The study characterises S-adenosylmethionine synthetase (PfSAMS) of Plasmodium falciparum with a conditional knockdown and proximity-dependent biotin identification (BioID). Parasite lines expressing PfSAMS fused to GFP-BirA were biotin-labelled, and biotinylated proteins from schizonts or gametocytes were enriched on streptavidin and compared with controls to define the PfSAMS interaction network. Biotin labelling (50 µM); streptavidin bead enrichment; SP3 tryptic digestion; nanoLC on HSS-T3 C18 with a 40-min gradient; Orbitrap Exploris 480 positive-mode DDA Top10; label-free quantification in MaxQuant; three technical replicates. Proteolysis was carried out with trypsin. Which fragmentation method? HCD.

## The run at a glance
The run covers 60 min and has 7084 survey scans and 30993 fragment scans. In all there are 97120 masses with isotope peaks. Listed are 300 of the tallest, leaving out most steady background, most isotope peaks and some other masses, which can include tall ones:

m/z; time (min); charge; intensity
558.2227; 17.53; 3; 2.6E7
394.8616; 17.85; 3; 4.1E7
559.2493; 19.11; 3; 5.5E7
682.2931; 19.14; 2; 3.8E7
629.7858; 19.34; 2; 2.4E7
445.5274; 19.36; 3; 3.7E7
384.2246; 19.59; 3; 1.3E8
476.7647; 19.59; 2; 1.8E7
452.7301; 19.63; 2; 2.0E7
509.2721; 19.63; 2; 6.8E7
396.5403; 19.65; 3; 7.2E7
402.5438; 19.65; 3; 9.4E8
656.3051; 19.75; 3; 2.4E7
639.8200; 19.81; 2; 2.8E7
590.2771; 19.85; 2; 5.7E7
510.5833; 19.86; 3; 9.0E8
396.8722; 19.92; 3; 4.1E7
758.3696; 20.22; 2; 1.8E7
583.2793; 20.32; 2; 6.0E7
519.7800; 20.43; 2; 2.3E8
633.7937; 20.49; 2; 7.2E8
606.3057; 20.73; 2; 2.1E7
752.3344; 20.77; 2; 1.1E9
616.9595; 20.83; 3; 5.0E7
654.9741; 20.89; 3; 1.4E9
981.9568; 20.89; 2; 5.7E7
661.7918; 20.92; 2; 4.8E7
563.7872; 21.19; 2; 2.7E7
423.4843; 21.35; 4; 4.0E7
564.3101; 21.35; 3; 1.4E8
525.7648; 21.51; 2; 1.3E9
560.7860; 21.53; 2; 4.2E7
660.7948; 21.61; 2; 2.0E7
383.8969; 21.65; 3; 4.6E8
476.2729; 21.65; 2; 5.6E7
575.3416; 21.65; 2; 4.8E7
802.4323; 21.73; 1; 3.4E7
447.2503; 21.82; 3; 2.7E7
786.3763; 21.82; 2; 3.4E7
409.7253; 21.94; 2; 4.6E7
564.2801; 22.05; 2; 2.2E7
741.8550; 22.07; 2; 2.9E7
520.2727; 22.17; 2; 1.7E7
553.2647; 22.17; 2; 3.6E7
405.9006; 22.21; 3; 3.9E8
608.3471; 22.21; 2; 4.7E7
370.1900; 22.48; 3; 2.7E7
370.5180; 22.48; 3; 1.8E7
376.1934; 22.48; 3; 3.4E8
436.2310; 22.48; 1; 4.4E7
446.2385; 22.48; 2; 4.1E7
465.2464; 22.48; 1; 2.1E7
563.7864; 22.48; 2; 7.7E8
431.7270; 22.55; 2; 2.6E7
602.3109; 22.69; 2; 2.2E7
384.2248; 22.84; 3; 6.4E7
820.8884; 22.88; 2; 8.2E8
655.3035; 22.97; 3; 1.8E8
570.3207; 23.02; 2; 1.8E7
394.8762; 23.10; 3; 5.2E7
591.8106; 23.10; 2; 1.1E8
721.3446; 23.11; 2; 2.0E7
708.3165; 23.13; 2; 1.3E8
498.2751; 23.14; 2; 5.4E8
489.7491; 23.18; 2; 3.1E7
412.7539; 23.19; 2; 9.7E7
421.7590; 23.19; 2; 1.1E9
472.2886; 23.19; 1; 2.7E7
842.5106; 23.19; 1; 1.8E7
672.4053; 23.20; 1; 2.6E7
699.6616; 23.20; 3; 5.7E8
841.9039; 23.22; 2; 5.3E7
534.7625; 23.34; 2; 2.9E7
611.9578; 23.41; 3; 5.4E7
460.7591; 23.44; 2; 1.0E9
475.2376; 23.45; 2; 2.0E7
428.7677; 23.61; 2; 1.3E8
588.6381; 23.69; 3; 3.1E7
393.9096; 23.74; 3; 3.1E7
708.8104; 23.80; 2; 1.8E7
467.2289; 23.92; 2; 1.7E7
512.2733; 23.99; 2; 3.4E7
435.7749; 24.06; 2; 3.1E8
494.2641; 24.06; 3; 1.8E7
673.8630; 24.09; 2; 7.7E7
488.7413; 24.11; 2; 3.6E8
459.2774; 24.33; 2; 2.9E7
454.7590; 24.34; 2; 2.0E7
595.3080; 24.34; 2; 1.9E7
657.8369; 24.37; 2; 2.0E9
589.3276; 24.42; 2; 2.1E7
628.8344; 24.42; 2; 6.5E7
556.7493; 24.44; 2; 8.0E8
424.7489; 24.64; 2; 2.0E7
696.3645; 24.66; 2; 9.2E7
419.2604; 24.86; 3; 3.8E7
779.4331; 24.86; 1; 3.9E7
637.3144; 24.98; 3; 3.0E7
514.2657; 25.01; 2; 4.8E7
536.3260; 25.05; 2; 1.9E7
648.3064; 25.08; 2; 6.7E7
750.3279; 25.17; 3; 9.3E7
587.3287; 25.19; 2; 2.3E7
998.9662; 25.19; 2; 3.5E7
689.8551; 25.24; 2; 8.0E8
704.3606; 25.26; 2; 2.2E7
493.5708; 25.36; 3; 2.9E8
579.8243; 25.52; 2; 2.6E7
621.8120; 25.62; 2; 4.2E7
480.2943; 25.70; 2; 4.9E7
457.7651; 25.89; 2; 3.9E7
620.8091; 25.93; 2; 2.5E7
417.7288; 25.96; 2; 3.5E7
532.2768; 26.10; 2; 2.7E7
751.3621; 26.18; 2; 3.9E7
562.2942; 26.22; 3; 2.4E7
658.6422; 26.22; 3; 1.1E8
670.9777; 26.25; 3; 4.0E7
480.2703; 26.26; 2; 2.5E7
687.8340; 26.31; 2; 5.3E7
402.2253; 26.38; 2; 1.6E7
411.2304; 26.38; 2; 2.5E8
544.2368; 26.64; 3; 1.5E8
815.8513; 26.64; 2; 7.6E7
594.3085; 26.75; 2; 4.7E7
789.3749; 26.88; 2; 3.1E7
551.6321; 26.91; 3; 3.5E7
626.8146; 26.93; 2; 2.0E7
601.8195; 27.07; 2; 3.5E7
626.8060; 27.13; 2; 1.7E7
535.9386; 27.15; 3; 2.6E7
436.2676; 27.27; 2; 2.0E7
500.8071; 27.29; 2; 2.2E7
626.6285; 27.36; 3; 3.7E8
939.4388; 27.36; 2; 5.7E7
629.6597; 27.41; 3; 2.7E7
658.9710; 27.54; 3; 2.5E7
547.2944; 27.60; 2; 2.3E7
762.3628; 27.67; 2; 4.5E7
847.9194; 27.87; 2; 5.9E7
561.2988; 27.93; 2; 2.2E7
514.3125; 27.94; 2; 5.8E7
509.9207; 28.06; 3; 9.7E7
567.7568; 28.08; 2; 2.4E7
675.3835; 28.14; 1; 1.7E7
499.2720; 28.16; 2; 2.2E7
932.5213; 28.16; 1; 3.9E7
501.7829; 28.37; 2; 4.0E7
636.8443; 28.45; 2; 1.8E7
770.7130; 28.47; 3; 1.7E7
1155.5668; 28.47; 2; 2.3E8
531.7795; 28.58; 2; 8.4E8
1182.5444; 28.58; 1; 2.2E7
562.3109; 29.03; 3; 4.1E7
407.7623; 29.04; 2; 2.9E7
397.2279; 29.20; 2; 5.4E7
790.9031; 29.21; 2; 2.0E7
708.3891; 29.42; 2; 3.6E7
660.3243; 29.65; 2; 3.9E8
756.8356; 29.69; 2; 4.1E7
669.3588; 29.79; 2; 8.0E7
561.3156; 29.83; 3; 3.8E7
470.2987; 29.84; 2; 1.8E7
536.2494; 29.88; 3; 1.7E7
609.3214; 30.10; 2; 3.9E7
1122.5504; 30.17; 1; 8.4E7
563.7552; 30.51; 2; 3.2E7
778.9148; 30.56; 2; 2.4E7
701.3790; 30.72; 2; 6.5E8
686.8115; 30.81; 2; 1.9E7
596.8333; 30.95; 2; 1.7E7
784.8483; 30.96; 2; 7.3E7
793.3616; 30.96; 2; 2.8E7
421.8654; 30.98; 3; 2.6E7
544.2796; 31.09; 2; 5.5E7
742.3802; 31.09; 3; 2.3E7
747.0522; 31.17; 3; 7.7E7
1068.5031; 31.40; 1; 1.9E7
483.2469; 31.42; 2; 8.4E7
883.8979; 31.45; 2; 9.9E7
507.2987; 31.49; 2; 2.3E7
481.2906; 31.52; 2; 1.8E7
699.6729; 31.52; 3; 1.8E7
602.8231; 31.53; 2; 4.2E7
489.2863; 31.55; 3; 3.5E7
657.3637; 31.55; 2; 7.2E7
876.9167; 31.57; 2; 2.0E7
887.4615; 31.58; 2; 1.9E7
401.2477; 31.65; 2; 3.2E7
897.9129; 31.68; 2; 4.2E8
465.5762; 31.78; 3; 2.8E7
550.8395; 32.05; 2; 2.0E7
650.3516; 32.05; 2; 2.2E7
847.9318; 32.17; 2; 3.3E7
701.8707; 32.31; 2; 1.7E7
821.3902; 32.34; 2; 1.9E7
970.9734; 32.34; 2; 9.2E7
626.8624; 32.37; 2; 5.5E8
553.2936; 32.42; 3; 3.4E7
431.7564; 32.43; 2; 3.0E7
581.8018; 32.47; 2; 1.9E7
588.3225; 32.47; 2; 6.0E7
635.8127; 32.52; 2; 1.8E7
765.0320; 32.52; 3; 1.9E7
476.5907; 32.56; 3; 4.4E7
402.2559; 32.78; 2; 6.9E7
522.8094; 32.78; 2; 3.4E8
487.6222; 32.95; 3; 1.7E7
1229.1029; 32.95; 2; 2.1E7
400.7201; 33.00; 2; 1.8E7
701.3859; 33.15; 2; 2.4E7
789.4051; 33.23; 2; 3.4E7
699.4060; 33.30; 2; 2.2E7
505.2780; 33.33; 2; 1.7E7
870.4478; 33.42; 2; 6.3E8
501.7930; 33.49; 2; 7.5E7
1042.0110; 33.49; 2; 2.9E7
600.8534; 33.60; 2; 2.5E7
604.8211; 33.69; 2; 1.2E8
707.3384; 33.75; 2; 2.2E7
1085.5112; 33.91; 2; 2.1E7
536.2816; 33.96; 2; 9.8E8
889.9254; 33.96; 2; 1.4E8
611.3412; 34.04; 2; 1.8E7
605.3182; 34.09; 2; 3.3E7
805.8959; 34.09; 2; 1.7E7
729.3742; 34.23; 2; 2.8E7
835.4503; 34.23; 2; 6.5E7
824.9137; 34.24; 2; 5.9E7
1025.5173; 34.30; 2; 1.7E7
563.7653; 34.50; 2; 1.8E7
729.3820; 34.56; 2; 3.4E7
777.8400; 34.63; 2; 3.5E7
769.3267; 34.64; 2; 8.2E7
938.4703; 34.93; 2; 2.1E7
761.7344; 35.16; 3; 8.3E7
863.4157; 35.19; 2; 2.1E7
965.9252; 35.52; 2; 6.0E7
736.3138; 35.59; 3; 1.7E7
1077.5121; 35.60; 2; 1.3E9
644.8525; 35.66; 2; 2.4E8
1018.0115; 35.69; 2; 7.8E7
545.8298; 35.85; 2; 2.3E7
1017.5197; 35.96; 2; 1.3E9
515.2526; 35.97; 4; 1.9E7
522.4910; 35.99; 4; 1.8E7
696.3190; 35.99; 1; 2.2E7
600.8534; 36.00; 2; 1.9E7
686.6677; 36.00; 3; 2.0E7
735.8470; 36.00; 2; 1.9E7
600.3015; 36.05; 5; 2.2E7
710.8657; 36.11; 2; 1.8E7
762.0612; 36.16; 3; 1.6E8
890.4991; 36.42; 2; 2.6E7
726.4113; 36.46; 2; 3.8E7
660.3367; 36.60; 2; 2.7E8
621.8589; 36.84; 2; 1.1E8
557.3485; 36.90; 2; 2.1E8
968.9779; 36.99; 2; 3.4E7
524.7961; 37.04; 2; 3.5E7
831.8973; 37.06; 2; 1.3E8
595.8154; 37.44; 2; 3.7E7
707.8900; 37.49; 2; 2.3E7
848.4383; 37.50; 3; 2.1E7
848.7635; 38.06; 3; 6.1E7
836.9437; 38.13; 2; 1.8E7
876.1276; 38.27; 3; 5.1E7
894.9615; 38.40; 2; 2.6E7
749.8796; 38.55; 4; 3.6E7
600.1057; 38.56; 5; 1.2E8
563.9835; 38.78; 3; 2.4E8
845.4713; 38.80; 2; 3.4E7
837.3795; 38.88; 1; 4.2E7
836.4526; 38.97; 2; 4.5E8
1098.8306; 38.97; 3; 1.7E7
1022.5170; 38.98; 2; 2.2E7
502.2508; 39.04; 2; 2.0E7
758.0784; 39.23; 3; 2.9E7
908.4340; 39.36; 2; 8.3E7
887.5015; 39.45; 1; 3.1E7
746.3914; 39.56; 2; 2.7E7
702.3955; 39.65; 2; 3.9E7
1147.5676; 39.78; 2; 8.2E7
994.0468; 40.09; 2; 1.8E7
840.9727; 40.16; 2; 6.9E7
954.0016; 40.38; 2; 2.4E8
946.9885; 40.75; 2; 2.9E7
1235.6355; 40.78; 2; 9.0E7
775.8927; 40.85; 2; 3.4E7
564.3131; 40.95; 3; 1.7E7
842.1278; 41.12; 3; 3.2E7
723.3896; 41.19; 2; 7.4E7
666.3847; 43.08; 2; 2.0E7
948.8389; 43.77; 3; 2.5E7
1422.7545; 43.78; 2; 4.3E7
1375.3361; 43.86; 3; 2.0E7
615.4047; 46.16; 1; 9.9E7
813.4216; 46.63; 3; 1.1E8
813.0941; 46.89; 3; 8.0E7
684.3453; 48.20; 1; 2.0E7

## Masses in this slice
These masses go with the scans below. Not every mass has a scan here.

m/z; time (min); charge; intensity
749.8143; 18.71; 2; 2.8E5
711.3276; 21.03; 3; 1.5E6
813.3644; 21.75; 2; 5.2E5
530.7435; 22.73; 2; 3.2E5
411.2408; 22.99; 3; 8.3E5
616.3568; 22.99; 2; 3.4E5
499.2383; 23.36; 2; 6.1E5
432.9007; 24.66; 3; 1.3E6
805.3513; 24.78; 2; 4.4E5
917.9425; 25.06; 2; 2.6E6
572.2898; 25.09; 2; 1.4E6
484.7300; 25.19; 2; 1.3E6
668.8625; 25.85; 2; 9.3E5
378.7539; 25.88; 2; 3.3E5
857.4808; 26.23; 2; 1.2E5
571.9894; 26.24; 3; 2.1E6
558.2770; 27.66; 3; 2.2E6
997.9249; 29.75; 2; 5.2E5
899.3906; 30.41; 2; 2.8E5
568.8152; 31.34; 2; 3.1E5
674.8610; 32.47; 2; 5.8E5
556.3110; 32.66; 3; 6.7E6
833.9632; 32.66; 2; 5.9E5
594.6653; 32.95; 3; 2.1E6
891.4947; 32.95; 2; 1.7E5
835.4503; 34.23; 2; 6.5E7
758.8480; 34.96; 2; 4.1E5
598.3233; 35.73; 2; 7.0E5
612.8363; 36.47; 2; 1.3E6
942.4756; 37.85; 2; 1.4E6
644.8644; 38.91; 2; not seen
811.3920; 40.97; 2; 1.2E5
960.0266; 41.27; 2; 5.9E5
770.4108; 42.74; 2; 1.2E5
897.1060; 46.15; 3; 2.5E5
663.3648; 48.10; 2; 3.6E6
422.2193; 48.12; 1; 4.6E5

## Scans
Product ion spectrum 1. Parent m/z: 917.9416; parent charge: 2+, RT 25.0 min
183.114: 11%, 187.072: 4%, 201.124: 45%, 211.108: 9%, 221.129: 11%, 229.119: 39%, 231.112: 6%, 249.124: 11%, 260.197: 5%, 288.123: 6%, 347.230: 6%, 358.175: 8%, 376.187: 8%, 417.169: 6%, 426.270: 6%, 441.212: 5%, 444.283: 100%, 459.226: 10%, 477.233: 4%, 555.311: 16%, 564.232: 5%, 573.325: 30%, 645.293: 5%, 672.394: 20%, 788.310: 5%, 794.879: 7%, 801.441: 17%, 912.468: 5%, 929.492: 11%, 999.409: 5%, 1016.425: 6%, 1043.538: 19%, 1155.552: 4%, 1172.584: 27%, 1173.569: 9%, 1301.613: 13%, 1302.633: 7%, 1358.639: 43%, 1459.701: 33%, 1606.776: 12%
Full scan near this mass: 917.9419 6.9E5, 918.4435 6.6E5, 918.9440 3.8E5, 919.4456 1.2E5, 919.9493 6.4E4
Putative IDs: {"EVFTGEENQEVEPSIK": 0.99}
Ion assignments:
m/z 444.28: y4
m/z 201.12: a2
m/z 1358.64: y12
m/z 229.12: b2
m/z 1459.70: y13
m/z 573.33: y5
m/z 1172.58: y10
m/z 672.39: y6
m/z 1043.54: y9
m/z 801.44: y7
m/z 555.31: y5-H2O
m/z 1301.61: y11
m/z 1606.78: y14
m/z 249.12: internal FT
m/z 929.49: y8
m/z 221.13: internal FT-CO
m/z 459.23: b4-H2O
m/z 211.11: b2-H2O
m/z 376.19: b3
m/z 358.18: b3-H2O
m/z 794.88: y14-H2O++
m/z 231.11: internal FT-H2O
m/z 1016.43: b9-H2O
m/z 347.23: y3
m/z 426.27: y4-H2O
m/z 260.20: y2
m/z 645.29: b6-H2O
m/z 912.47: y8-NH3
m/z 187.07: internal GE
m/z 477.23: b4
m/z 1155.55: y10-NH3

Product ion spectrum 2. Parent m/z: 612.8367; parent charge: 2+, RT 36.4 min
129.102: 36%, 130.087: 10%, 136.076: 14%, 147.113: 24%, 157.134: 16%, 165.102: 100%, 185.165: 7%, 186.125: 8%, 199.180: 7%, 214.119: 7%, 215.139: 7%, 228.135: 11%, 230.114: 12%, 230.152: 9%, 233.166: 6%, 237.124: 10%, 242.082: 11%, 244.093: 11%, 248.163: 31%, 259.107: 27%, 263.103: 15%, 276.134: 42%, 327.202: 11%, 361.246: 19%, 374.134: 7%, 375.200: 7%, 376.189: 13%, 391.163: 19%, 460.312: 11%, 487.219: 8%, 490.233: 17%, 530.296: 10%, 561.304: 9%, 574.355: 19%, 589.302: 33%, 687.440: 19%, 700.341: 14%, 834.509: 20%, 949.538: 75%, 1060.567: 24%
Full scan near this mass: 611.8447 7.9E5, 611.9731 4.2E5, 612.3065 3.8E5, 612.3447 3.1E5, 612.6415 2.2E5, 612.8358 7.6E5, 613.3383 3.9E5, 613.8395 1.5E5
Putative IDs: {"FQDFLNVITK": 0.99}
Ion assignments:
m/z 949.54: y8
m/z 276.13: b2
m/z 129.10: y1-H2O
m/z 248.16: y2
m/z 259.11: b2-NH3
m/z 147.11: y1
m/z 834.51: y7
m/z 361.25: y3
m/z 391.16: b3
m/z 687.44: y6
m/z 574.36: y5
m/z 490.23: internal DFLN
m/z 263.10: internal DF
m/z 376.19: internal DFL
m/z 244.09: internal QD
m/z 327.20: internal LNV
m/z 460.31: y4
m/z 228.14: internal LN
m/z 130.09: y1-NH3
m/z 530.30: y9-H2O++
m/z 230.15: y2-H2O
m/z 186.13: internal NV-CO
m/z 374.13: b3-NH3
m/z 215.14: internal IT
m/z 375.20: internal FLN
m/z 214.12: internal NV

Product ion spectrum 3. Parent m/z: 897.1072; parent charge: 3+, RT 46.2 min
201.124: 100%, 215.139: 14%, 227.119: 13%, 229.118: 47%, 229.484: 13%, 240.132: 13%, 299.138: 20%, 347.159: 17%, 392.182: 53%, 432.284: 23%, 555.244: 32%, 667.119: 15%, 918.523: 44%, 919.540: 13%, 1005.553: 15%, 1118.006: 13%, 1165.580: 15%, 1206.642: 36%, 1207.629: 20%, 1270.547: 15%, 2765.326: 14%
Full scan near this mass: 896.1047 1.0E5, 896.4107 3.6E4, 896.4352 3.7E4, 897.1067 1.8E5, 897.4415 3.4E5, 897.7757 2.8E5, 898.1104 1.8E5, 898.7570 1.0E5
Putative IDs: no peptide assigned

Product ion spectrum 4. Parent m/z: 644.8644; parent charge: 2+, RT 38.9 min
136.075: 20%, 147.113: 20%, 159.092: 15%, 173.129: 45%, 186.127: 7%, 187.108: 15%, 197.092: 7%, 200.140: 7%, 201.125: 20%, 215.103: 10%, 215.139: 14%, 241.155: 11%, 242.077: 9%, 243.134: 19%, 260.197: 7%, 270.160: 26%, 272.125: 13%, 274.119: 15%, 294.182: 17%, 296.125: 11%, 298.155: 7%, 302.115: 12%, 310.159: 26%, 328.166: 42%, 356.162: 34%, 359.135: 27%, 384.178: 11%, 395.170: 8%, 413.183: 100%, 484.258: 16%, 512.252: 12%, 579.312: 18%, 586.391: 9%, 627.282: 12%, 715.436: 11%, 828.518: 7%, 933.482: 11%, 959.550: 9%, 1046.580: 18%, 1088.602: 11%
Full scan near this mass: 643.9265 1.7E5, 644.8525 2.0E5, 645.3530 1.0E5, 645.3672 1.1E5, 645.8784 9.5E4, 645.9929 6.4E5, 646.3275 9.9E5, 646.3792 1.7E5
Putative IDs: {"SLEMLELNVLK": 0.99}
Ion assignments:
m/z 173.13: a2
m/z 147.11: y1
m/z 201.13: b2
m/z 1088.60: y9
m/z 715.44: y6
m/z 959.55: y8
m/z 586.39: y5
m/z 260.20: y2
m/z 828.52: y7

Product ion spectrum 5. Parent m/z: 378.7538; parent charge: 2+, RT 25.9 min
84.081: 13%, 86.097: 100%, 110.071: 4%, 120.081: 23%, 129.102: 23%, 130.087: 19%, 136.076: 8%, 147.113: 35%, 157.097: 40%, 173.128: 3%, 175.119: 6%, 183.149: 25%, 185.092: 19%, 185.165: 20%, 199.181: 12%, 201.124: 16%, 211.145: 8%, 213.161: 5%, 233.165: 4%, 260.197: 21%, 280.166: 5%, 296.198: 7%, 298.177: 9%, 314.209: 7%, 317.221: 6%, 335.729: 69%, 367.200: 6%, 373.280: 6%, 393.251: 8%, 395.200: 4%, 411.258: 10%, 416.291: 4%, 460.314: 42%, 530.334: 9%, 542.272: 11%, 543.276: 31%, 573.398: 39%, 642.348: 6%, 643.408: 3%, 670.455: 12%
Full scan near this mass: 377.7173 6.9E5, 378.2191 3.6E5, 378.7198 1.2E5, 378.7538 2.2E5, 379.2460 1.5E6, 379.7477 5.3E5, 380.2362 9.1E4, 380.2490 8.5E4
Putative IDs: {"LINVGLK": 0.90}
Ion assignments:
m/z 86.10: imm. L/I
m/z 147.11: y1
m/z 129.10: y1-H2O
m/z 260.20: y2
m/z 130.09: y1-NH3
m/z 84.08: imm. K-NH3
m/z 199.18: a2
m/z 530.33: y5
m/z 317.22: y3
m/z 416.29: y4
m/z 643.41: y6

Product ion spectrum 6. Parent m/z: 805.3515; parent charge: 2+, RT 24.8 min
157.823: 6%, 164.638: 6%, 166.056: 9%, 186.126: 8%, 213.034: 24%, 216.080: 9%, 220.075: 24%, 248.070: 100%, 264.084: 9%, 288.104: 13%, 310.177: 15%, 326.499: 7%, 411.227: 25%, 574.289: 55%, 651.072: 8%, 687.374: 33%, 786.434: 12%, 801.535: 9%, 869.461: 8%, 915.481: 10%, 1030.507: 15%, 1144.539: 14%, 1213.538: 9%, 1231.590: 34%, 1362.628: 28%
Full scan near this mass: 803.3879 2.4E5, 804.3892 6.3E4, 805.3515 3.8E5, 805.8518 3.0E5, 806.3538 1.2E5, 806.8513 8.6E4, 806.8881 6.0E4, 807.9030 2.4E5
Putative IDs: {"SC(cam)MSNDEVIYTYK": 0.99}
Ion assignments:
m/z 248.07: b2
m/z 574.29: y4
m/z 1231.59: y10
m/z 687.37: y5
m/z 1362.63: y11
m/z 411.23: y3
m/z 220.08: a2
m/z 310.18: y2
m/z 1030.51: y8
m/z 1144.54: y9
m/z 786.43: y6
m/z 915.48: y7

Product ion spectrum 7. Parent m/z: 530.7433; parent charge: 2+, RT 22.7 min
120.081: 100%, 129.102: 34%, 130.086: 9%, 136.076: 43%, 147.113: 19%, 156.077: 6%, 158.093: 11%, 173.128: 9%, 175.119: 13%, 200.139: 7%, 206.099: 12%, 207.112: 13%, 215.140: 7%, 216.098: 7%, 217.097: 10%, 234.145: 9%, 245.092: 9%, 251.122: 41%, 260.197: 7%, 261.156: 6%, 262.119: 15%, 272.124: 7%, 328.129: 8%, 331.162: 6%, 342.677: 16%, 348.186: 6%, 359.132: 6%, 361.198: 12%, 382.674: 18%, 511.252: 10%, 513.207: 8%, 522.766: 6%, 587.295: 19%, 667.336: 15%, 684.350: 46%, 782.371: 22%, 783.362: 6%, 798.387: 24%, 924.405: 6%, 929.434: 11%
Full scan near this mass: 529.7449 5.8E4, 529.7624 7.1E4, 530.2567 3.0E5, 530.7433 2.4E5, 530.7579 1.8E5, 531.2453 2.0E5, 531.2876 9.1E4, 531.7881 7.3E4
Putative IDs: {"MFDGVYNSK": 0.99}
Ion assignments:
m/z 120.08: imm. F
m/z 136.08: imm. Y
m/z 251.12: a2
m/z 129.10: y1-H2O
m/z 782.37: y7
m/z 147.11: y1
m/z 667.34: y6
m/z 929.43: y8
m/z 511.25: y4
m/z 234.15: y2
m/z 130.09: y1-NH3
m/z 272.12: internal DGV
m/z 348.19: y3
m/z 331.16: y3-NH3

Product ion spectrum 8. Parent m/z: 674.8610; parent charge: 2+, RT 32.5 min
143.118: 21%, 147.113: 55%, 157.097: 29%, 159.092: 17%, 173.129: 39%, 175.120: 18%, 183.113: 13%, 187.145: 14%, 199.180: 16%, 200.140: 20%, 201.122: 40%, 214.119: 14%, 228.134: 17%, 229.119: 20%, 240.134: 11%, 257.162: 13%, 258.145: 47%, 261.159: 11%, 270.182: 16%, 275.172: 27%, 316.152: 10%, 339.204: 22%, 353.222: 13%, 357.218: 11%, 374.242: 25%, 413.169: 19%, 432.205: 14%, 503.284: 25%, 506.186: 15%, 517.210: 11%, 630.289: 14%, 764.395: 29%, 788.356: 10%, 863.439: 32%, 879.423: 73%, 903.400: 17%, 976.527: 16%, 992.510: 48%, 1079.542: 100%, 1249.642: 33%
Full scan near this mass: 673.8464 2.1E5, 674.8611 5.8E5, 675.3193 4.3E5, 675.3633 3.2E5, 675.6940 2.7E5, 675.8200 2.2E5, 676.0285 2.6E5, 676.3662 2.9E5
Putative IDs: {"VGLSLDNFEVQK": 0.99}
Ion assignments:
m/z 1079.54: y9
m/z 879.42: y7
m/z 147.11: y1
m/z 992.51: y8
m/z 258.15: y2-NH3
m/z 201.12: internal LS
m/z 173.13: internal LS-CO
m/z 1249.64: y11
m/z 157.10: b2
m/z 764.40: y6
m/z 275.17: y2
m/z 374.24: y3
m/z 503.28: y4
m/z 339.20: b4-H2O
m/z 200.14: internal VQ-CO
m/z 229.12: internal LD
m/z 228.13: internal VQ
m/z 270.18: b3
m/z 506.19: internal DNFE
m/z 257.16: y2-H2O
m/z 183.11: internal LS-H2O
m/z 357.22: b4
m/z 316.15: internal SLD

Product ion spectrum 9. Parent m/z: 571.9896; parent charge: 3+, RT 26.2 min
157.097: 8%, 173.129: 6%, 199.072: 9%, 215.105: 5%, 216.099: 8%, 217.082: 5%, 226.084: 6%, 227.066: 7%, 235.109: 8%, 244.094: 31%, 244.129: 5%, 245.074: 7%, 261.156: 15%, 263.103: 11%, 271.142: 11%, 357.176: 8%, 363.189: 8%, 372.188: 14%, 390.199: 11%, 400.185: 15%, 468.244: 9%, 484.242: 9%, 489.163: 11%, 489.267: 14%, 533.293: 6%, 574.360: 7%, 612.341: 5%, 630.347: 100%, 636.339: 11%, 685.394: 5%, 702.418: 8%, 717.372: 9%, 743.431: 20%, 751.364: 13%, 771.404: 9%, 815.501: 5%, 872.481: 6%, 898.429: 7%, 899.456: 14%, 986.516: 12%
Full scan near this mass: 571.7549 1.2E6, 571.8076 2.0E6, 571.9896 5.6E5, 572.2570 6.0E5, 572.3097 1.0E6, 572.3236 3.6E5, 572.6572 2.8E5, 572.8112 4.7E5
Putative IDs: {"SLRPTSEQLQSLNLK": 0.90}
Ion assignments:
m/z 899.46: b8
m/z 771.40: b7
m/z 702.42: y6
m/z 574.36: y5
m/z 173.13: a2
m/z 685.39: y6-NH3
m/z 815.50: y7
Probable co-eluting peptide: GVNEIPGLTDK [z=2] - b2 157.10, b3 271.14, y3 363.19, b4 400.19, y5 533.29, y6 630.35, y7 743.43, y8 872.48, y9 986.52

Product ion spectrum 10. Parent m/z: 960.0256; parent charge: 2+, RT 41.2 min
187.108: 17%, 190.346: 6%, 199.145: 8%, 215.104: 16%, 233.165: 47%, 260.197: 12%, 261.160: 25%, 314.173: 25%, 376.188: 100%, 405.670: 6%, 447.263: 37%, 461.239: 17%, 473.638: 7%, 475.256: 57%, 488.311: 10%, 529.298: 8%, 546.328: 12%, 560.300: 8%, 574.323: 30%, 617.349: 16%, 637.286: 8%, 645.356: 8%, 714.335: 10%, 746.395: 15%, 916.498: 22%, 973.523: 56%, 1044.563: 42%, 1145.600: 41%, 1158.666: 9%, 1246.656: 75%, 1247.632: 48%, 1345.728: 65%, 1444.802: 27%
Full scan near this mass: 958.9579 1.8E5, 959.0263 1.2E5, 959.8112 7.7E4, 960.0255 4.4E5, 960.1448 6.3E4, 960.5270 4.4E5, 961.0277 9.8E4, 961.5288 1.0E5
Putative IDs: {"FIDVVVTTAGGIEEDIIK": 0.99}
Ion assignments:
m/z 376.19: b3
m/z 1246.66: y12
m/z 1345.73: y13
m/z 475.26: b4
m/z 973.52: y9
m/z 233.17: a2
m/z 1044.56: y10
m/z 1145.60: y11
m/z 447.26: a4
m/z 574.32: b5
m/z 1444.80: y14
m/z 314.17: internal DVV
m/z 261.16: b2
m/z 916.50: y8
m/z 187.11: internal DV-CO
m/z 617.35: y5
m/z 215.10: internal DV
m/z 746.40: y6
m/z 546.33: a5
m/z 260.20: y2
m/z 488.31: y4
m/z 199.15: internal VV

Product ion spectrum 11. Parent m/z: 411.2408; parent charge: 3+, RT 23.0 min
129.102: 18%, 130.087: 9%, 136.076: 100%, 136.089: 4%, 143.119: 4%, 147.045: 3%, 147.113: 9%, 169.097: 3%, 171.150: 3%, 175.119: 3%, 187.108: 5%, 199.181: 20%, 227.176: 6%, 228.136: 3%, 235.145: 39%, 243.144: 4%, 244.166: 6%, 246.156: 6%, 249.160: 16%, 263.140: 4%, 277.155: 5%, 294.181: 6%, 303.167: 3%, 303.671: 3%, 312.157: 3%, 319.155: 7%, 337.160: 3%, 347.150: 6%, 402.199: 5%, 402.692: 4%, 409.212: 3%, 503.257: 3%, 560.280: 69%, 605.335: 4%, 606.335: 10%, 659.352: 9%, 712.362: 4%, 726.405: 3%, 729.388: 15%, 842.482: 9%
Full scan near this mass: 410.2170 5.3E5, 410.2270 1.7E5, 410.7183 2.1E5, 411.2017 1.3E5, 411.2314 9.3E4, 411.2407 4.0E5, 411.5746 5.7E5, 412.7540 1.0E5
Putative IDs: {"YLLLNENKPK": 0.99}
Ion assignments:
m/z 136.08: imm. Y
m/z 235.15: y4-NH3++
m/z 199.18: internal LL-CO
m/z 129.10: y1-H2O
m/z 249.16: a2
m/z 729.39: y6
m/z 130.09: y1-NH3
m/z 842.48: y7
m/z 147.11: y1
m/z 244.17: y2
m/z 227.18: internal LL
m/z 277.16: b2
m/z 712.36: y6-NH3
m/z 243.14: internal NK
m/z 228.14: internal LN

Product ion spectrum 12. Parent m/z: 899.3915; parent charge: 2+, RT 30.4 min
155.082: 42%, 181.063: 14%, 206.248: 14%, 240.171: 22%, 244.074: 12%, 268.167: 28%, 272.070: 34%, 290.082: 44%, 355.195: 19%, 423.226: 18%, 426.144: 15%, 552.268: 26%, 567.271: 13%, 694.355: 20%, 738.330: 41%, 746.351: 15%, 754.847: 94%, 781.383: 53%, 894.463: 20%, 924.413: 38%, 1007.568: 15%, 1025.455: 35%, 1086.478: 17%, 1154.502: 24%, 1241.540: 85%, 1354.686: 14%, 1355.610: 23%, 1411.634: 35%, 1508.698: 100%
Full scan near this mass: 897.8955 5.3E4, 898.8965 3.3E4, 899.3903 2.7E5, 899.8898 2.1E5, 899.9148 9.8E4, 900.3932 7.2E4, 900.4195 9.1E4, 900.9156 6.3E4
Putative IDs: {"EC(cam)PGLSETWGEEFEK": 0.99}
Ion assignments:
m/z 1508.70: y13
m/z 754.85: y13++
m/z 1241.54: y10
m/z 290.08: b2
m/z 155.08: internal PG
m/z 738.33: y6
m/z 924.41: y7
m/z 1411.63: y12
m/z 1025.46: y8
m/z 272.07: b2-H2O
m/z 268.17: internal PGL
m/z 552.27: y4
m/z 1154.50: y9
m/z 423.23: y3
m/z 426.14: b4-H2O

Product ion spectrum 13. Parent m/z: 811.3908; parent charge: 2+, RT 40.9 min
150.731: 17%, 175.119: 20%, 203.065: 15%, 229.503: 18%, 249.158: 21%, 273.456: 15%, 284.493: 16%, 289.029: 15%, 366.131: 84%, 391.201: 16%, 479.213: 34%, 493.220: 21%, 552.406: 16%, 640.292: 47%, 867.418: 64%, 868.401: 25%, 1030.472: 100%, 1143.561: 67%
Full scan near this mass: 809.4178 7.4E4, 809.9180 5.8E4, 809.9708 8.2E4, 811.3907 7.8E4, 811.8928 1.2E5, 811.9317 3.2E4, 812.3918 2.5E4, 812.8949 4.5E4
Putative IDs: {"SDYLLYNLFGC(cam)TR": 0.99}
Ion assignments:
m/z 1030.47: y8
m/z 366.13: b3
m/z 1143.56: y9
m/z 867.42: y7
m/z 640.29: y5
m/z 479.21: b4
m/z 493.22: y4
m/z 175.12: y1
m/z 391.20: internal LYN
m/z 203.07: b2

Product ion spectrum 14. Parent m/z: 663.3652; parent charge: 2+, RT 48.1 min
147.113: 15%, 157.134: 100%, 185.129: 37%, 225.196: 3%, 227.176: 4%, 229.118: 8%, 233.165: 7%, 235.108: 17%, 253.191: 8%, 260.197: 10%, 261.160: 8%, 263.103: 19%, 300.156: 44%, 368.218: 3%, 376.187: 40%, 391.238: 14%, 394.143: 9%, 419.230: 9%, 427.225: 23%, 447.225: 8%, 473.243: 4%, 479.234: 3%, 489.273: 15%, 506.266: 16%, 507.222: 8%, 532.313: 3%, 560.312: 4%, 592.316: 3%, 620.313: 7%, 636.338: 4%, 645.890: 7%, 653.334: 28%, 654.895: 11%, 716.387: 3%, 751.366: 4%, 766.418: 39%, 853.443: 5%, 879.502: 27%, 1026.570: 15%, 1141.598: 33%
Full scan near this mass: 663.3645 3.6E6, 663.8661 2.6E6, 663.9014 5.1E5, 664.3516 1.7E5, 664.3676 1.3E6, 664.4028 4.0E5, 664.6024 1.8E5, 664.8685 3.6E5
Putative IDs: {"ALDFLLFDMLK": 0.99}
Ion assignments:
m/z 157.13: a2
m/z 300.16: b3
m/z 376.19: internal LDF
m/z 766.42: y6
m/z 185.13: b2
m/z 1141.60: y9
m/z 653.33: y5
m/z 879.50: y7
m/z 263.10: internal DF
m/z 235.11: internal DF-CO
m/z 506.27: y4
m/z 1026.57: y8
m/z 489.27: internal LDFL
m/z 147.11: y1
m/z 391.24: y3
m/z 260.20: y2
m/z 394.14: internal FDM
m/z 419.23: a4
m/z 447.23: b4
m/z 261.16: internal FL
m/z 229.12: internal LD
m/z 233.17: internal FL-CO
m/z 560.31: b5
m/z 227.18: internal LL
m/z 532.31: a5

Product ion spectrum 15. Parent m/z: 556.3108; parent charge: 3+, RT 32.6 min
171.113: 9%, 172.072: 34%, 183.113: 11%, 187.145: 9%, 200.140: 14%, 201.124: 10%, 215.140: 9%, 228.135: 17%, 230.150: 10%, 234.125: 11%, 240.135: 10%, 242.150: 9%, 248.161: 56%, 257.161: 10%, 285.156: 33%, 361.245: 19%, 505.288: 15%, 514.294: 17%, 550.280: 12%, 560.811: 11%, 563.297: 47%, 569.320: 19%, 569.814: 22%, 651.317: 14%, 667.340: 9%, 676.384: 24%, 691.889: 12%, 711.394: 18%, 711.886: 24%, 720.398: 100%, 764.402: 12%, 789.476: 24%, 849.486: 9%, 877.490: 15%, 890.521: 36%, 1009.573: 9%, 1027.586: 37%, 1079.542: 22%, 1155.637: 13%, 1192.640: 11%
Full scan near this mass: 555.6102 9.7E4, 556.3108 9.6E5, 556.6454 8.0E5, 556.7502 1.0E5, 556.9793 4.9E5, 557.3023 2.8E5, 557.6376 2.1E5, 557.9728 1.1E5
Putative IDs: {"GGIGNIQHTLISDITK": 0.99}
Ion assignments:
m/z 720.40: y13++
m/z 248.16: y2
m/z 1027.59: y9
m/z 890.52: y8
m/z 172.07: internal GN
m/z 285.16: b4
m/z 711.89: y13-NH3++
m/z 789.48: y7
m/z 676.38: y6
m/z 569.81: y10-NH3++
m/z 361.25: y3
m/z 569.32: y10-H2O++
m/z 711.39: y13-H2O++
m/z 514.29: y9++
m/z 228.14: b3
m/z 505.29: y9-H2O++
m/z 200.14: a3
m/z 1155.64: y10
m/z 691.89: y12++
m/z 183.11: internal IS-H2O
m/z 257.16: a4
m/z 201.12: internal IS
m/z 230.15: y2-H2O
m/z 242.15: internal IQ
m/z 1009.57: y9-H2O
m/z 171.11: internal GI
m/z 187.15: internal TL-CO
m/z 215.14: internal TL

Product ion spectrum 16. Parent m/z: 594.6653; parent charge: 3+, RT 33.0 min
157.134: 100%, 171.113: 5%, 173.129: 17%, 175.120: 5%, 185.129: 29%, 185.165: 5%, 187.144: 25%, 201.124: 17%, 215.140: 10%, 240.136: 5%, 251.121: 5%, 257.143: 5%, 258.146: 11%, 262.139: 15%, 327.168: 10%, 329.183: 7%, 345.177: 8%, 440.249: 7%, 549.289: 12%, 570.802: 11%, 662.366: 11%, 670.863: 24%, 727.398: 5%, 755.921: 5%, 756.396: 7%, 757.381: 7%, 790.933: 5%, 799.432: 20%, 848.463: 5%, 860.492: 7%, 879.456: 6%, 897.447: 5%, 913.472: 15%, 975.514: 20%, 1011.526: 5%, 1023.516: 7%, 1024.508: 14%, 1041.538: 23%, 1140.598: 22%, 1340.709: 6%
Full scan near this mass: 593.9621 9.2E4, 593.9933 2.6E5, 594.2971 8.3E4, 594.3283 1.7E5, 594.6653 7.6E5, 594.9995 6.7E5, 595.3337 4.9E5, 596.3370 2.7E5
Putative IDs: {"ALSGLSLVQNHLSSLDK": 0.99}
Ion assignments:
m/z 157.13: a2
m/z 185.13: b2
m/z 670.86: y12++
m/z 1041.54: y9
m/z 1140.60: y10
m/z 799.43: y7
m/z 201.12: internal LS
m/z 173.13: internal LS-CO
m/z 913.47: y8
m/z 262.14: y2
m/z 1024.51: y9-NH3
m/z 549.29: y5
m/z 662.37: y6
m/z 258.15: internal LSG
m/z 570.80: y10++
m/z 345.18: internal SGLS
m/z 329.18: b4
m/z 1023.52: y9-H2O
m/z 1340.71: y12
m/z 755.92: y14++
m/z 171.11: internal GL
m/z 727.40: y13++
m/z 240.14: internal LSG-H2O

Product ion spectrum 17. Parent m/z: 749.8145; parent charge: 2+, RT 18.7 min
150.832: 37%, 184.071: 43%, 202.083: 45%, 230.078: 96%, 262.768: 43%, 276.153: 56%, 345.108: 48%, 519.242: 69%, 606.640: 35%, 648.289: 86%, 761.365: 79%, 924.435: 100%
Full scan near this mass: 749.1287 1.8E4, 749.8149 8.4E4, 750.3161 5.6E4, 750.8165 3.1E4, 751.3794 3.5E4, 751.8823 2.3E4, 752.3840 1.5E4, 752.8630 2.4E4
Putative IDs: {"NDDTEYIENEEK": 0.99}
Ion assignments:
m/z 924.44: y7
m/z 230.08: b2
m/z 648.29: y5
m/z 761.37: y6
m/z 519.24: y4
m/z 276.15: y2
m/z 345.11: b3
m/z 202.08: a2

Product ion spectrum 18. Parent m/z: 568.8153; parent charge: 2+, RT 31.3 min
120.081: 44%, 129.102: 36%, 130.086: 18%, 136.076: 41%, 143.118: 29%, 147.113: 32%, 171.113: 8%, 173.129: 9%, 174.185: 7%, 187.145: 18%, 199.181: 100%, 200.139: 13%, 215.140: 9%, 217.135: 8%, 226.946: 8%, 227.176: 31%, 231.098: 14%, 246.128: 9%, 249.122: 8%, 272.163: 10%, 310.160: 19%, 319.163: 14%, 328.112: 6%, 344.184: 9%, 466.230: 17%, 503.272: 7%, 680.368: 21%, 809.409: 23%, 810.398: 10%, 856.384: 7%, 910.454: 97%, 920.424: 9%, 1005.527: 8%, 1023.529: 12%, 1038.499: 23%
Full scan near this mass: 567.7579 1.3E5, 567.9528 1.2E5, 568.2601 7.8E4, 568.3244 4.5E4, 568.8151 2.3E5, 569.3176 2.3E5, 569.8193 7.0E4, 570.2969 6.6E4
Putative IDs: {"LLTEITFGDK": 0.99}
Ion assignments:
m/z 199.18: a2
m/z 910.45: y8
m/z 120.08: imm. F
m/z 129.10: y1-H2O
m/z 147.11: y1
m/z 227.18: b2
m/z 809.41: y7
m/z 680.37: y6
m/z 187.15: internal LT-CO
m/z 130.09: y1-NH3
m/z 466.23: y4
m/z 319.16: y3
m/z 231.10: internal TE
m/z 1023.53: y9
m/z 344.18: internal LTE
m/z 215.14: internal LT
m/z 249.12: internal TF
m/z 1005.53: y9-H2O
m/z 503.27: y9-H2O++

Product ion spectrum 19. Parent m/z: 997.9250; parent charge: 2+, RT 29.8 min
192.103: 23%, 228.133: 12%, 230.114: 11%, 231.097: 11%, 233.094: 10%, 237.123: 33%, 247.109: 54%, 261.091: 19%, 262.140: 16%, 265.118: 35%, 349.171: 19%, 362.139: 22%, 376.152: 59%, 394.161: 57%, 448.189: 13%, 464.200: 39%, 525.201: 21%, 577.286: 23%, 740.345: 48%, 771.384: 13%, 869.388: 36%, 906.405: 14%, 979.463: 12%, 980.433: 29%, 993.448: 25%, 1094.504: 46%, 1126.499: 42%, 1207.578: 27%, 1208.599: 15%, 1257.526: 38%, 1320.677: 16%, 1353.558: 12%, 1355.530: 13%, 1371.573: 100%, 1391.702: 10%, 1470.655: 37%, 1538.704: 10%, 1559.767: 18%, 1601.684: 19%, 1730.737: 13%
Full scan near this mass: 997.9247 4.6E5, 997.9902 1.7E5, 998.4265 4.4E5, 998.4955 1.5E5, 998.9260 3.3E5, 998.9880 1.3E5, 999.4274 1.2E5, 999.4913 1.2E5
Putative IDs: {"YTEMVNMEQEYLDSDK": 0.99}
Ion assignments:
m/z 1371.57: y11
m/z 376.15: b3-H2O
m/z 394.16: b3
m/z 247.11: b2-H2O
m/z 740.35: y6
m/z 1126.50: y9
m/z 464.20: y4
m/z 1257.53: y10
m/z 1470.66: y12
m/z 869.39: y7
m/z 265.12: b2
m/z 237.12: a2
m/z 980.43: y8-NH3
m/z 577.29: y5
m/z 362.14: internal TEM
m/z 525.20: b4
m/z 261.09: internal EM
m/z 349.17: y3
m/z 1601.68: y13
m/z 262.14: y2
m/z 1730.74: y14
m/z 1353.56: y11-H2O
m/z 231.10: internal TE
m/z 233.09: internal EM-CO

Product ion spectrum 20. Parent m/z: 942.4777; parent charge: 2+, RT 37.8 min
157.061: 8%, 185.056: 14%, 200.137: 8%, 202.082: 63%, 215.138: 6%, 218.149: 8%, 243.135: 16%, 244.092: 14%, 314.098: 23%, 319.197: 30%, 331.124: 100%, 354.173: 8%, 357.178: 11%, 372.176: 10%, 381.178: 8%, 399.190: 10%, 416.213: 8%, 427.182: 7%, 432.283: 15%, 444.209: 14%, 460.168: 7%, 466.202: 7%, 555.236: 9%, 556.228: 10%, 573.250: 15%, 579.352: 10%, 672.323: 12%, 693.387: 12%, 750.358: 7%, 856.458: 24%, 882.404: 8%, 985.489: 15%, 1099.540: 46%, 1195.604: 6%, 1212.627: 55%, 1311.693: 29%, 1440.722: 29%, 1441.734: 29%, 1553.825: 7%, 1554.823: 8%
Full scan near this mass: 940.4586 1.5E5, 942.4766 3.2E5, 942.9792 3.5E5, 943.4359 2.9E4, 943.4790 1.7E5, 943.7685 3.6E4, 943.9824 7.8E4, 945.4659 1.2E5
Putative IDs: {"SNEIEVLNEYNFLTAK": 0.99}
Ion assignments:
m/z 331.12: b3
m/z 202.08: b2
m/z 1212.63: y10
m/z 1099.54: y9
m/z 319.20: y3
m/z 1311.69: y11
m/z 1441.73: y12 iso1
m/z 1440.72: y12
m/z 856.46: y7
m/z 314.10: b3-NH3
m/z 243.14: internal EI
m/z 573.25: b5
m/z 432.28: y4
m/z 985.49: y8
m/z 185.06: b2-NH3
m/z 244.09: internal NE
m/z 444.21: b4
m/z 672.32: b6
m/z 693.39: y6
m/z 357.18: internal NEI
m/z 556.23: b5-NH3
m/z 372.18: internal EIE
m/z 579.35: y5
m/z 555.24: b5-H2O
m/z 882.40: b8-NH3
m/z 1554.82: y13 iso1
m/z 218.15: y2
m/z 416.21: a4
m/z 200.14: y2-H2O
m/z 427.18: b4-NH3
m/z 1553.83: y13
m/z 215.14: internal LT
m/z 1195.60: y10-NH3

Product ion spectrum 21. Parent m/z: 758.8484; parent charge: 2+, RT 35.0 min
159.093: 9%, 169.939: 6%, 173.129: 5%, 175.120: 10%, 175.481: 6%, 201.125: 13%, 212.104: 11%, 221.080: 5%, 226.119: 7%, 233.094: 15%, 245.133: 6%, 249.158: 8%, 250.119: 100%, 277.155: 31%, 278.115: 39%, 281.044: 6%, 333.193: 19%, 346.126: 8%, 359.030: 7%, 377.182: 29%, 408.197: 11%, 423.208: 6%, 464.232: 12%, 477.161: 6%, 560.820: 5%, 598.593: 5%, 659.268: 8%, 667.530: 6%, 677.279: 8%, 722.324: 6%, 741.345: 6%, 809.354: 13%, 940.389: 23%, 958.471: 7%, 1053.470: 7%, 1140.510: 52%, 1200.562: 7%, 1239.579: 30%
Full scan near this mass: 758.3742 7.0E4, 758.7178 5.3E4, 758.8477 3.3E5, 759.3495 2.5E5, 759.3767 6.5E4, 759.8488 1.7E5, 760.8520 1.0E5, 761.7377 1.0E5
Putative IDs: {"NYVSIMSEEMWK": 0.99}
Ion assignments:
m/z 250.12: a2
m/z 1140.51: y9
m/z 278.12: b2
m/z 1239.58: y10
m/z 377.18: b3
m/z 940.39: y7
m/z 333.19: y2
m/z 201.13: internal SI
m/z 809.35: y6
m/z 464.23: y3
m/z 159.09: imm. W
m/z 346.13: internal SEE
m/z 1053.47: b9
m/z 722.32: y5
m/z 245.13: internal IM
m/z 173.13: internal SI-CO

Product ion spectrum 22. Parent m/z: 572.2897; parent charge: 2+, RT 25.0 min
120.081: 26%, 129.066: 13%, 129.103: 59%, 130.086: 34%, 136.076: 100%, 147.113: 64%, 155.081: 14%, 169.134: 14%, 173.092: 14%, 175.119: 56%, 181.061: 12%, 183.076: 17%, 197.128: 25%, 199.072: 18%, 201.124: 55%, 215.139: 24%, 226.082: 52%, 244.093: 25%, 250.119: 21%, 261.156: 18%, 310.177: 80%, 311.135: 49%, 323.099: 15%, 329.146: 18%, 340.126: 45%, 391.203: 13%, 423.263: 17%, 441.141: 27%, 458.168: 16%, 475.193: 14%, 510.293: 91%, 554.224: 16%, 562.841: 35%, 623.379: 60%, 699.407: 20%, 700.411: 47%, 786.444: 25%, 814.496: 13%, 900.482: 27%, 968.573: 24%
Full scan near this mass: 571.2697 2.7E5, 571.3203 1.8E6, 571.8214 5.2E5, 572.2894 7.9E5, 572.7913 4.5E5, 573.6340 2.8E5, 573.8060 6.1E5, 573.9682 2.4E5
Putative IDs: {"ENNYISIYK": 0.99}
Ion assignments:
m/z 136.08: imm. Y
m/z 510.29: y4
m/z 310.18: y2
m/z 147.11: y1
m/z 623.38: y5
m/z 129.10: y1-H2O
m/z 201.12: internal IS
m/z 226.08: b2-H2O
m/z 340.13: b3-H2O
m/z 130.09: y1-NH3
m/z 900.48: y7
m/z 786.44: y6
m/z 244.09: b2
m/z 423.26: y3

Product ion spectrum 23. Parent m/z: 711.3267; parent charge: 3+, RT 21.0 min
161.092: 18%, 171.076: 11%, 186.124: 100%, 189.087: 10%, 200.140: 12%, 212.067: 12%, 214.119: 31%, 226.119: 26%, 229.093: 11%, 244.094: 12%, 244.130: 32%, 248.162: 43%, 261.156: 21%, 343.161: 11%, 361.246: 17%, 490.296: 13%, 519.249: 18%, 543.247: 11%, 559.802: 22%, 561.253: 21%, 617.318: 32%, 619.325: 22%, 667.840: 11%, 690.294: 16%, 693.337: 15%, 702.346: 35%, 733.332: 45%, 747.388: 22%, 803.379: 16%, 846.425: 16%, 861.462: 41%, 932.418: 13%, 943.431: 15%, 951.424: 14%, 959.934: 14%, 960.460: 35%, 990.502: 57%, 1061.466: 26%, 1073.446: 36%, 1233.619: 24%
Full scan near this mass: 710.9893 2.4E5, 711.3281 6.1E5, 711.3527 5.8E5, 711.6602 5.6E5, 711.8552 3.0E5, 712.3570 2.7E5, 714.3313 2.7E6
Putative IDs: {"NVEDNKDEEVNIDVEENK": 0.90}
Ion assignments:
m/z 186.12: a2
m/z 733.33: y6
m/z 1073.45: b9
m/z 960.46: y8
m/z 244.13: y2-NH3
m/z 214.12: b2
m/z 261.16: y2
m/z 519.25: y4
m/z 846.43: y7
m/z 943.43: y8-NH3
m/z 951.42: y16-NH3++
m/z 959.93: y16++
m/z 244.09: internal EN
m/z 343.16: b3
Probable co-eluting peptide: STDKEEIEELTK [z=2] - b2 189.09, y2 248.16, y3 361.25, b5 561.25, b6 690.29, b7 803.38, y7 861.46, b8 932.42, y8 990.50, b9 1061.47, y10 1233.62

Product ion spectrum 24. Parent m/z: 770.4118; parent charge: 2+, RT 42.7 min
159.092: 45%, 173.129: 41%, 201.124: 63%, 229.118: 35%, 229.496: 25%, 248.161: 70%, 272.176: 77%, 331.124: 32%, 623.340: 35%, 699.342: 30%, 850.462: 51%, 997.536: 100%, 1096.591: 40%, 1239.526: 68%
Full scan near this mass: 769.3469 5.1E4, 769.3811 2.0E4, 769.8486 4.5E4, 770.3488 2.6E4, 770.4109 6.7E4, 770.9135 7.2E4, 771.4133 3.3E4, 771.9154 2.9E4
Putative IDs: {"LSENVFNIFLDTK": 0.99}
Ion assignments:
m/z 997.54: y8
m/z 248.16: y2
m/z 201.12: b2
m/z 850.46: y7
m/z 173.13: a2
m/z 1096.59: y9
m/z 623.34: y5
m/z 229.12: internal LD
m/z 331.12: internal SEN

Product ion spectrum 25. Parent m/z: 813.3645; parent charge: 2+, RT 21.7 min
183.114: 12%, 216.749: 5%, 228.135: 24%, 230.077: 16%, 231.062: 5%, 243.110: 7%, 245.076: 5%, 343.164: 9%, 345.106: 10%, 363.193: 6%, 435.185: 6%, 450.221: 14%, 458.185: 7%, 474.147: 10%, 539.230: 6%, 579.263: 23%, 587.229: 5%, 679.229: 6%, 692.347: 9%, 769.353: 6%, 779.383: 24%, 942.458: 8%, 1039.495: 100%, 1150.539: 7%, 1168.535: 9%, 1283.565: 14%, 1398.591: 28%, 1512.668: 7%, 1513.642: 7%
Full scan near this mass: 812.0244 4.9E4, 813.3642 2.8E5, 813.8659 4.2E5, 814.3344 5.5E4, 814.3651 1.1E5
Putative IDs: {"INDDEPYSIESSEK": 0.99}
Ion assignments:
m/z 1039.50: y9
m/z 1398.59: y12
m/z 779.38: y7
m/z 228.14: b2
m/z 579.26: y5
m/z 230.08: internal ND
m/z 450.22: y4
m/z 1283.57: y11
m/z 345.11: internal NDD
m/z 474.15: internal NDDE
m/z 1168.54: y10
m/z 343.16: b3
m/z 692.35: y6
m/z 942.46: y8
m/z 1150.54: y10-H2O
m/z 458.19: b4
m/z 363.19: y3
m/z 245.08: internal DE
m/z 587.23: b5
m/z 231.06: internal DD

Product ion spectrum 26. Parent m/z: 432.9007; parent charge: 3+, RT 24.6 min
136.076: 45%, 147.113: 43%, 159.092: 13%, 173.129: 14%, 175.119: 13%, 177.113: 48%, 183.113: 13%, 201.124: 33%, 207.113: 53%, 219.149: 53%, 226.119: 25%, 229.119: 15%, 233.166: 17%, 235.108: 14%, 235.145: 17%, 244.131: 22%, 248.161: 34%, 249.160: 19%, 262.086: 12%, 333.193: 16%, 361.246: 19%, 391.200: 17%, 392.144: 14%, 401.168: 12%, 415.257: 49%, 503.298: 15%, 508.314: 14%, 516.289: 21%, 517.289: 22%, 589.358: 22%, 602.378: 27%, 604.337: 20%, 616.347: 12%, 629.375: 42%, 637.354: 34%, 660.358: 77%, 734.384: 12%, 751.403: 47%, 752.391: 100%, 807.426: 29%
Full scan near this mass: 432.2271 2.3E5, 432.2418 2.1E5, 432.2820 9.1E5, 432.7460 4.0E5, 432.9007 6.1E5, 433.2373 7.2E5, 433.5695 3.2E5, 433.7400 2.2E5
Putative IDs: {"FVDKFPSDTIK": 0.99}
Ion assignments:
m/z 660.36: y6
m/z 219.15: a2
m/z 147.11: y1
m/z 807.43: y7
m/z 361.25: y3
m/z 391.20: internal DKF
m/z 734.38: b6
m/z 401.17: internal PSDT

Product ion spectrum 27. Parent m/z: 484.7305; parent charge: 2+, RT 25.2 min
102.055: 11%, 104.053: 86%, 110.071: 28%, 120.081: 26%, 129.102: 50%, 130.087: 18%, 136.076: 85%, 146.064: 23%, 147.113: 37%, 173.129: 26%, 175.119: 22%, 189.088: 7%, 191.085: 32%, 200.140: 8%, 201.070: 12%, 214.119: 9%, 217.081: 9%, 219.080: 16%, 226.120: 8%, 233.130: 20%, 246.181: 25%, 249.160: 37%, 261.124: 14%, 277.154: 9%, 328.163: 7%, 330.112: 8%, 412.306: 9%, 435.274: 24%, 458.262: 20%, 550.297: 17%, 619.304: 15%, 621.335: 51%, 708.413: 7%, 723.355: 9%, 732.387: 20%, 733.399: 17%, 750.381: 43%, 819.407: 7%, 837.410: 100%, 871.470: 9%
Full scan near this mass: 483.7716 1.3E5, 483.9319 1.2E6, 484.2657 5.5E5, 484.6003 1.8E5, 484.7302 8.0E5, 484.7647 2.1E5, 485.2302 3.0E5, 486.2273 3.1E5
Putative IDs: {"MSEADFIR": 0.99}
Ion assignments:
m/z 837.41: y7
m/z 104.05: imm. M
m/z 621.34: y5
m/z 750.38: y6
m/z 191.09: a2
m/z 120.08: imm. F
m/z 435.27: y3
m/z 175.12: y1
m/z 550.30: y4
m/z 219.08: b2
m/z 201.07: b2-H2O
m/z 102.06: imm. E
m/z 217.08: internal SE
m/z 330.11: b3-H2O
m/z 819.41: y7-H2O
m/z 189.09: internal SE-CO

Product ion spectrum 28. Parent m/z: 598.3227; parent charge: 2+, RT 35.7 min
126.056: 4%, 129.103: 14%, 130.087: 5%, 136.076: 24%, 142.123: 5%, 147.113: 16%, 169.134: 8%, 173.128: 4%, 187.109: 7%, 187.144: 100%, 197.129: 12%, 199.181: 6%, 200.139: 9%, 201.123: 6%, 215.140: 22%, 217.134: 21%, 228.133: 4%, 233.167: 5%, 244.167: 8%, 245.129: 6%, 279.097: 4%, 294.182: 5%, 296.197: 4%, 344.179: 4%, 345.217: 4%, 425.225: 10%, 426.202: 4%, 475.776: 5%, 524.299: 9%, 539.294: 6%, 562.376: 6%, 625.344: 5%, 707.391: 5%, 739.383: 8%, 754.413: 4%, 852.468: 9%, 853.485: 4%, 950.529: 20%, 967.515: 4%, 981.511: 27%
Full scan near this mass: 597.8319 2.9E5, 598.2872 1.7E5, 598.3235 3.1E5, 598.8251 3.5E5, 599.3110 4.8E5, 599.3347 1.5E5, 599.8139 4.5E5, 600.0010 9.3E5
Putative IDs: {"TIELNSLMFK": 0.99}
Ion assignments:
m/z 187.14: a2
m/z 981.51: y8
m/z 215.14: b2
m/z 147.11: y1
m/z 129.10: y1-H2O
m/z 197.13: b2-H2O
m/z 425.23: y3
m/z 200.14: internal LN-CO
m/z 852.47: y7
m/z 739.38: y6
m/z 539.29: y9-NH3++
m/z 201.12: internal SL
m/z 625.34: y5
m/z 130.09: y1-NH3
m/z 294.18: y2
m/z 344.18: b3
m/z 228.13: internal LN
m/z 173.13: internal SL-CO

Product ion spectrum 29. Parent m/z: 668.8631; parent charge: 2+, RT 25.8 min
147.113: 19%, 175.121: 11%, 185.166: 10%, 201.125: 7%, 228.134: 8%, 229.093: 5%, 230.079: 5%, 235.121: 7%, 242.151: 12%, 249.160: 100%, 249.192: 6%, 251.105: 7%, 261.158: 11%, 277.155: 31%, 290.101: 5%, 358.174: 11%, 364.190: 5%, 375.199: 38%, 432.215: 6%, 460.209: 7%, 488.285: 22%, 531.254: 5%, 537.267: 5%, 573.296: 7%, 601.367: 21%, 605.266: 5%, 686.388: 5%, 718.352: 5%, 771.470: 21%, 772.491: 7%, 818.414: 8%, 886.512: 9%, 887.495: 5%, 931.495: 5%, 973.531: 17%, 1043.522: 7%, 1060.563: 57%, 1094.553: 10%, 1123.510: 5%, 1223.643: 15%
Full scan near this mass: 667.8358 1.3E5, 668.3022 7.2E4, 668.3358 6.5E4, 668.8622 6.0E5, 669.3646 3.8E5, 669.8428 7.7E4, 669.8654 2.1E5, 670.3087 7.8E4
Putative IDs: {"IYSSDGILINNK": 0.99}
Ion assignments:
m/z 249.16: a2
m/z 1060.56: y10
m/z 375.20: y3
m/z 277.16: b2
m/z 488.29: y4
m/z 771.47: y7
m/z 601.37: y5
m/z 147.11: y1
m/z 973.53: y9
m/z 1223.64: y11
m/z 358.17: y3-NH3
m/z 261.16: y2
m/z 886.51: y8
m/z 228.13: internal IN
m/z 251.11: internal YS
m/z 229.09: internal NN
m/z 290.10: internal SSD
m/z 718.35: b7-H2O
m/z 364.19: b3
m/z 605.27: b6-H2O

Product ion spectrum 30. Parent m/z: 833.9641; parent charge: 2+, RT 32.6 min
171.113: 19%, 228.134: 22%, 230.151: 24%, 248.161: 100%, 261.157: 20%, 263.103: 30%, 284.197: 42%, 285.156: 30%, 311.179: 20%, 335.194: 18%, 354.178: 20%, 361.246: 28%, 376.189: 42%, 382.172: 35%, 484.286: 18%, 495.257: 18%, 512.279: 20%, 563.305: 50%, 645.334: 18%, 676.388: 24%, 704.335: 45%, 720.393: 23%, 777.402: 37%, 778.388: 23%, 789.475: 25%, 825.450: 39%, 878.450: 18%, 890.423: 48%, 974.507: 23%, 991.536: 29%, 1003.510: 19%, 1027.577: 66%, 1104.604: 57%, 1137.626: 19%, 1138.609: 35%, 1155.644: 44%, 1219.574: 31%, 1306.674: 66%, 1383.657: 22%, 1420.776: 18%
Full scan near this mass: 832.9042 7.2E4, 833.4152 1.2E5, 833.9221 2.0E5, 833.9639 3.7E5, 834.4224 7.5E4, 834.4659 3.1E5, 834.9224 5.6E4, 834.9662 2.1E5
The same neutral mass as scan 15, in a different charge state and at about the same time. Recurring here: that scan's b4, y2, y3, y6, y7, y9, y10 and y13++.
Putative IDs: {"GGIGNIQHTLISDITK": 0.99}
Ion assignments:
m/z 248.16: y2
m/z 1027.58: y9
m/z 1306.67: b13
m/z 1104.60: b11
m/z 563.31: y5
m/z 1155.64: y10
m/z 825.45: precursor-NH3++
m/z 777.40: b8
m/z 1138.61: y10-NH3
m/z 382.17: b5-NH3
m/z 285.16: b4
m/z 991.54: b10
m/z 361.25: y3
m/z 789.48: y7
m/z 230.15: y2-H2O
m/z 676.39: y6
m/z 974.51: b10-NH3
m/z 720.39: y13++
m/z 228.13: b3
m/z 512.28: b6
m/z 1137.63: y10-H2O
m/z 171.11: internal GI
m/z 878.45: b9
m/z 495.26: b6-NH3
m/z 645.33: b13-NH3++
m/z 484.29: a6

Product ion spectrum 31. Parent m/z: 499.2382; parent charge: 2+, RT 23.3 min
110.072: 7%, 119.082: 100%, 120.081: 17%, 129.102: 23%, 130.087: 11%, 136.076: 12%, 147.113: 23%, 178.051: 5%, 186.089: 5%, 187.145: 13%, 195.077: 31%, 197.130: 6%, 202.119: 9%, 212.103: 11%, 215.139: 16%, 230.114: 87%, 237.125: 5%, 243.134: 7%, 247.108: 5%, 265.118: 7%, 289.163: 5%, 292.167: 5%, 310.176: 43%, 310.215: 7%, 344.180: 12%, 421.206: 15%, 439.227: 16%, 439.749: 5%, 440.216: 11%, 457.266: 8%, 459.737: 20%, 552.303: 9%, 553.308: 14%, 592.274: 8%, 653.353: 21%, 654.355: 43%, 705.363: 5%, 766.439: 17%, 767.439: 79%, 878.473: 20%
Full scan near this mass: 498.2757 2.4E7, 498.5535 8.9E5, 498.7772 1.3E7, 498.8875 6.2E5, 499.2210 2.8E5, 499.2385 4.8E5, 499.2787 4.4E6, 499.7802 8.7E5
Putative IDs: {"EYLDC(cam)LGK": 0.90}
Ion assignments:
m/z 129.10: y1-H2O
m/z 147.11: y1
m/z 344.18: y6-H2O++
m/z 136.08: imm. Y
m/z 130.09: y1-NH3
m/z 592.27: y5
m/z 265.12: a2
m/z 705.36: y6

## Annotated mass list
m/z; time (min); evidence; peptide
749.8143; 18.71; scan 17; NDDTEYIENEEK
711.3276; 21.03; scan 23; NVEDNKDEEVNIDVEENK
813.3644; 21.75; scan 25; INDDEPYSIESSEK
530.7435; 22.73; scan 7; MFDGVYNSK
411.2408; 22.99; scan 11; YLLLNENKPK
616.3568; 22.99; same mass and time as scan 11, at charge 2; YLLLNENKPK
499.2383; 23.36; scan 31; EYLDC(cam)LGK
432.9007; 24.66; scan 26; FVDKFPSDTIK
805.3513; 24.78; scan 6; SC(cam)MSNDEVIYTYK
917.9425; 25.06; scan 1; EVFTGEENQEVEPSIK
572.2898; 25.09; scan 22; ENNYISIYK
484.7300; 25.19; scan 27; MSEADFIR
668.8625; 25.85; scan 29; IYSSDGILINNK
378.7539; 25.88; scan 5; LINVGLK
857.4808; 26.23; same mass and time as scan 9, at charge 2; SLRPTSEQLQSLNLK
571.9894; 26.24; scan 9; SLRPTSEQLQSLNLK
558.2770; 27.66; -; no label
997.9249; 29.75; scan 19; YTEMVNMEQEYLDSDK
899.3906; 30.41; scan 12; EC(cam)PGLSETWGEEFEK
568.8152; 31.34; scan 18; LLTEITFGDK
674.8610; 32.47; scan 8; VGLSLDNFEVQK
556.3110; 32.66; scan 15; GGIGNIQHTLISDITK
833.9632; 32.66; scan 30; GGIGNIQHTLISDITK
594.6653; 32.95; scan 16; ALSGLSLVQNHLSSLDK
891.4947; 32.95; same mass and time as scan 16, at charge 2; ALSGLSLVQNHLSSLDK
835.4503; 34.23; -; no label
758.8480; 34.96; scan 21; NYVSIMSEEMWK
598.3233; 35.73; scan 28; TIELNSLMFK
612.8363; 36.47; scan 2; FQDFLNVITK
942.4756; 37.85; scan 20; SNEIEVLNEYNFLTAK
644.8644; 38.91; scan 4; SLEMLELNVLK
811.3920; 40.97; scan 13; SDYLLYNLFGC(cam)TR
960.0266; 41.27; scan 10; FIDVVVTTAGGIEEDIIK
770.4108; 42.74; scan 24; LSENVFNIFLDTK
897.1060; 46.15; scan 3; no label
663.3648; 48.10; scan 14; ALDFLLFDMLK
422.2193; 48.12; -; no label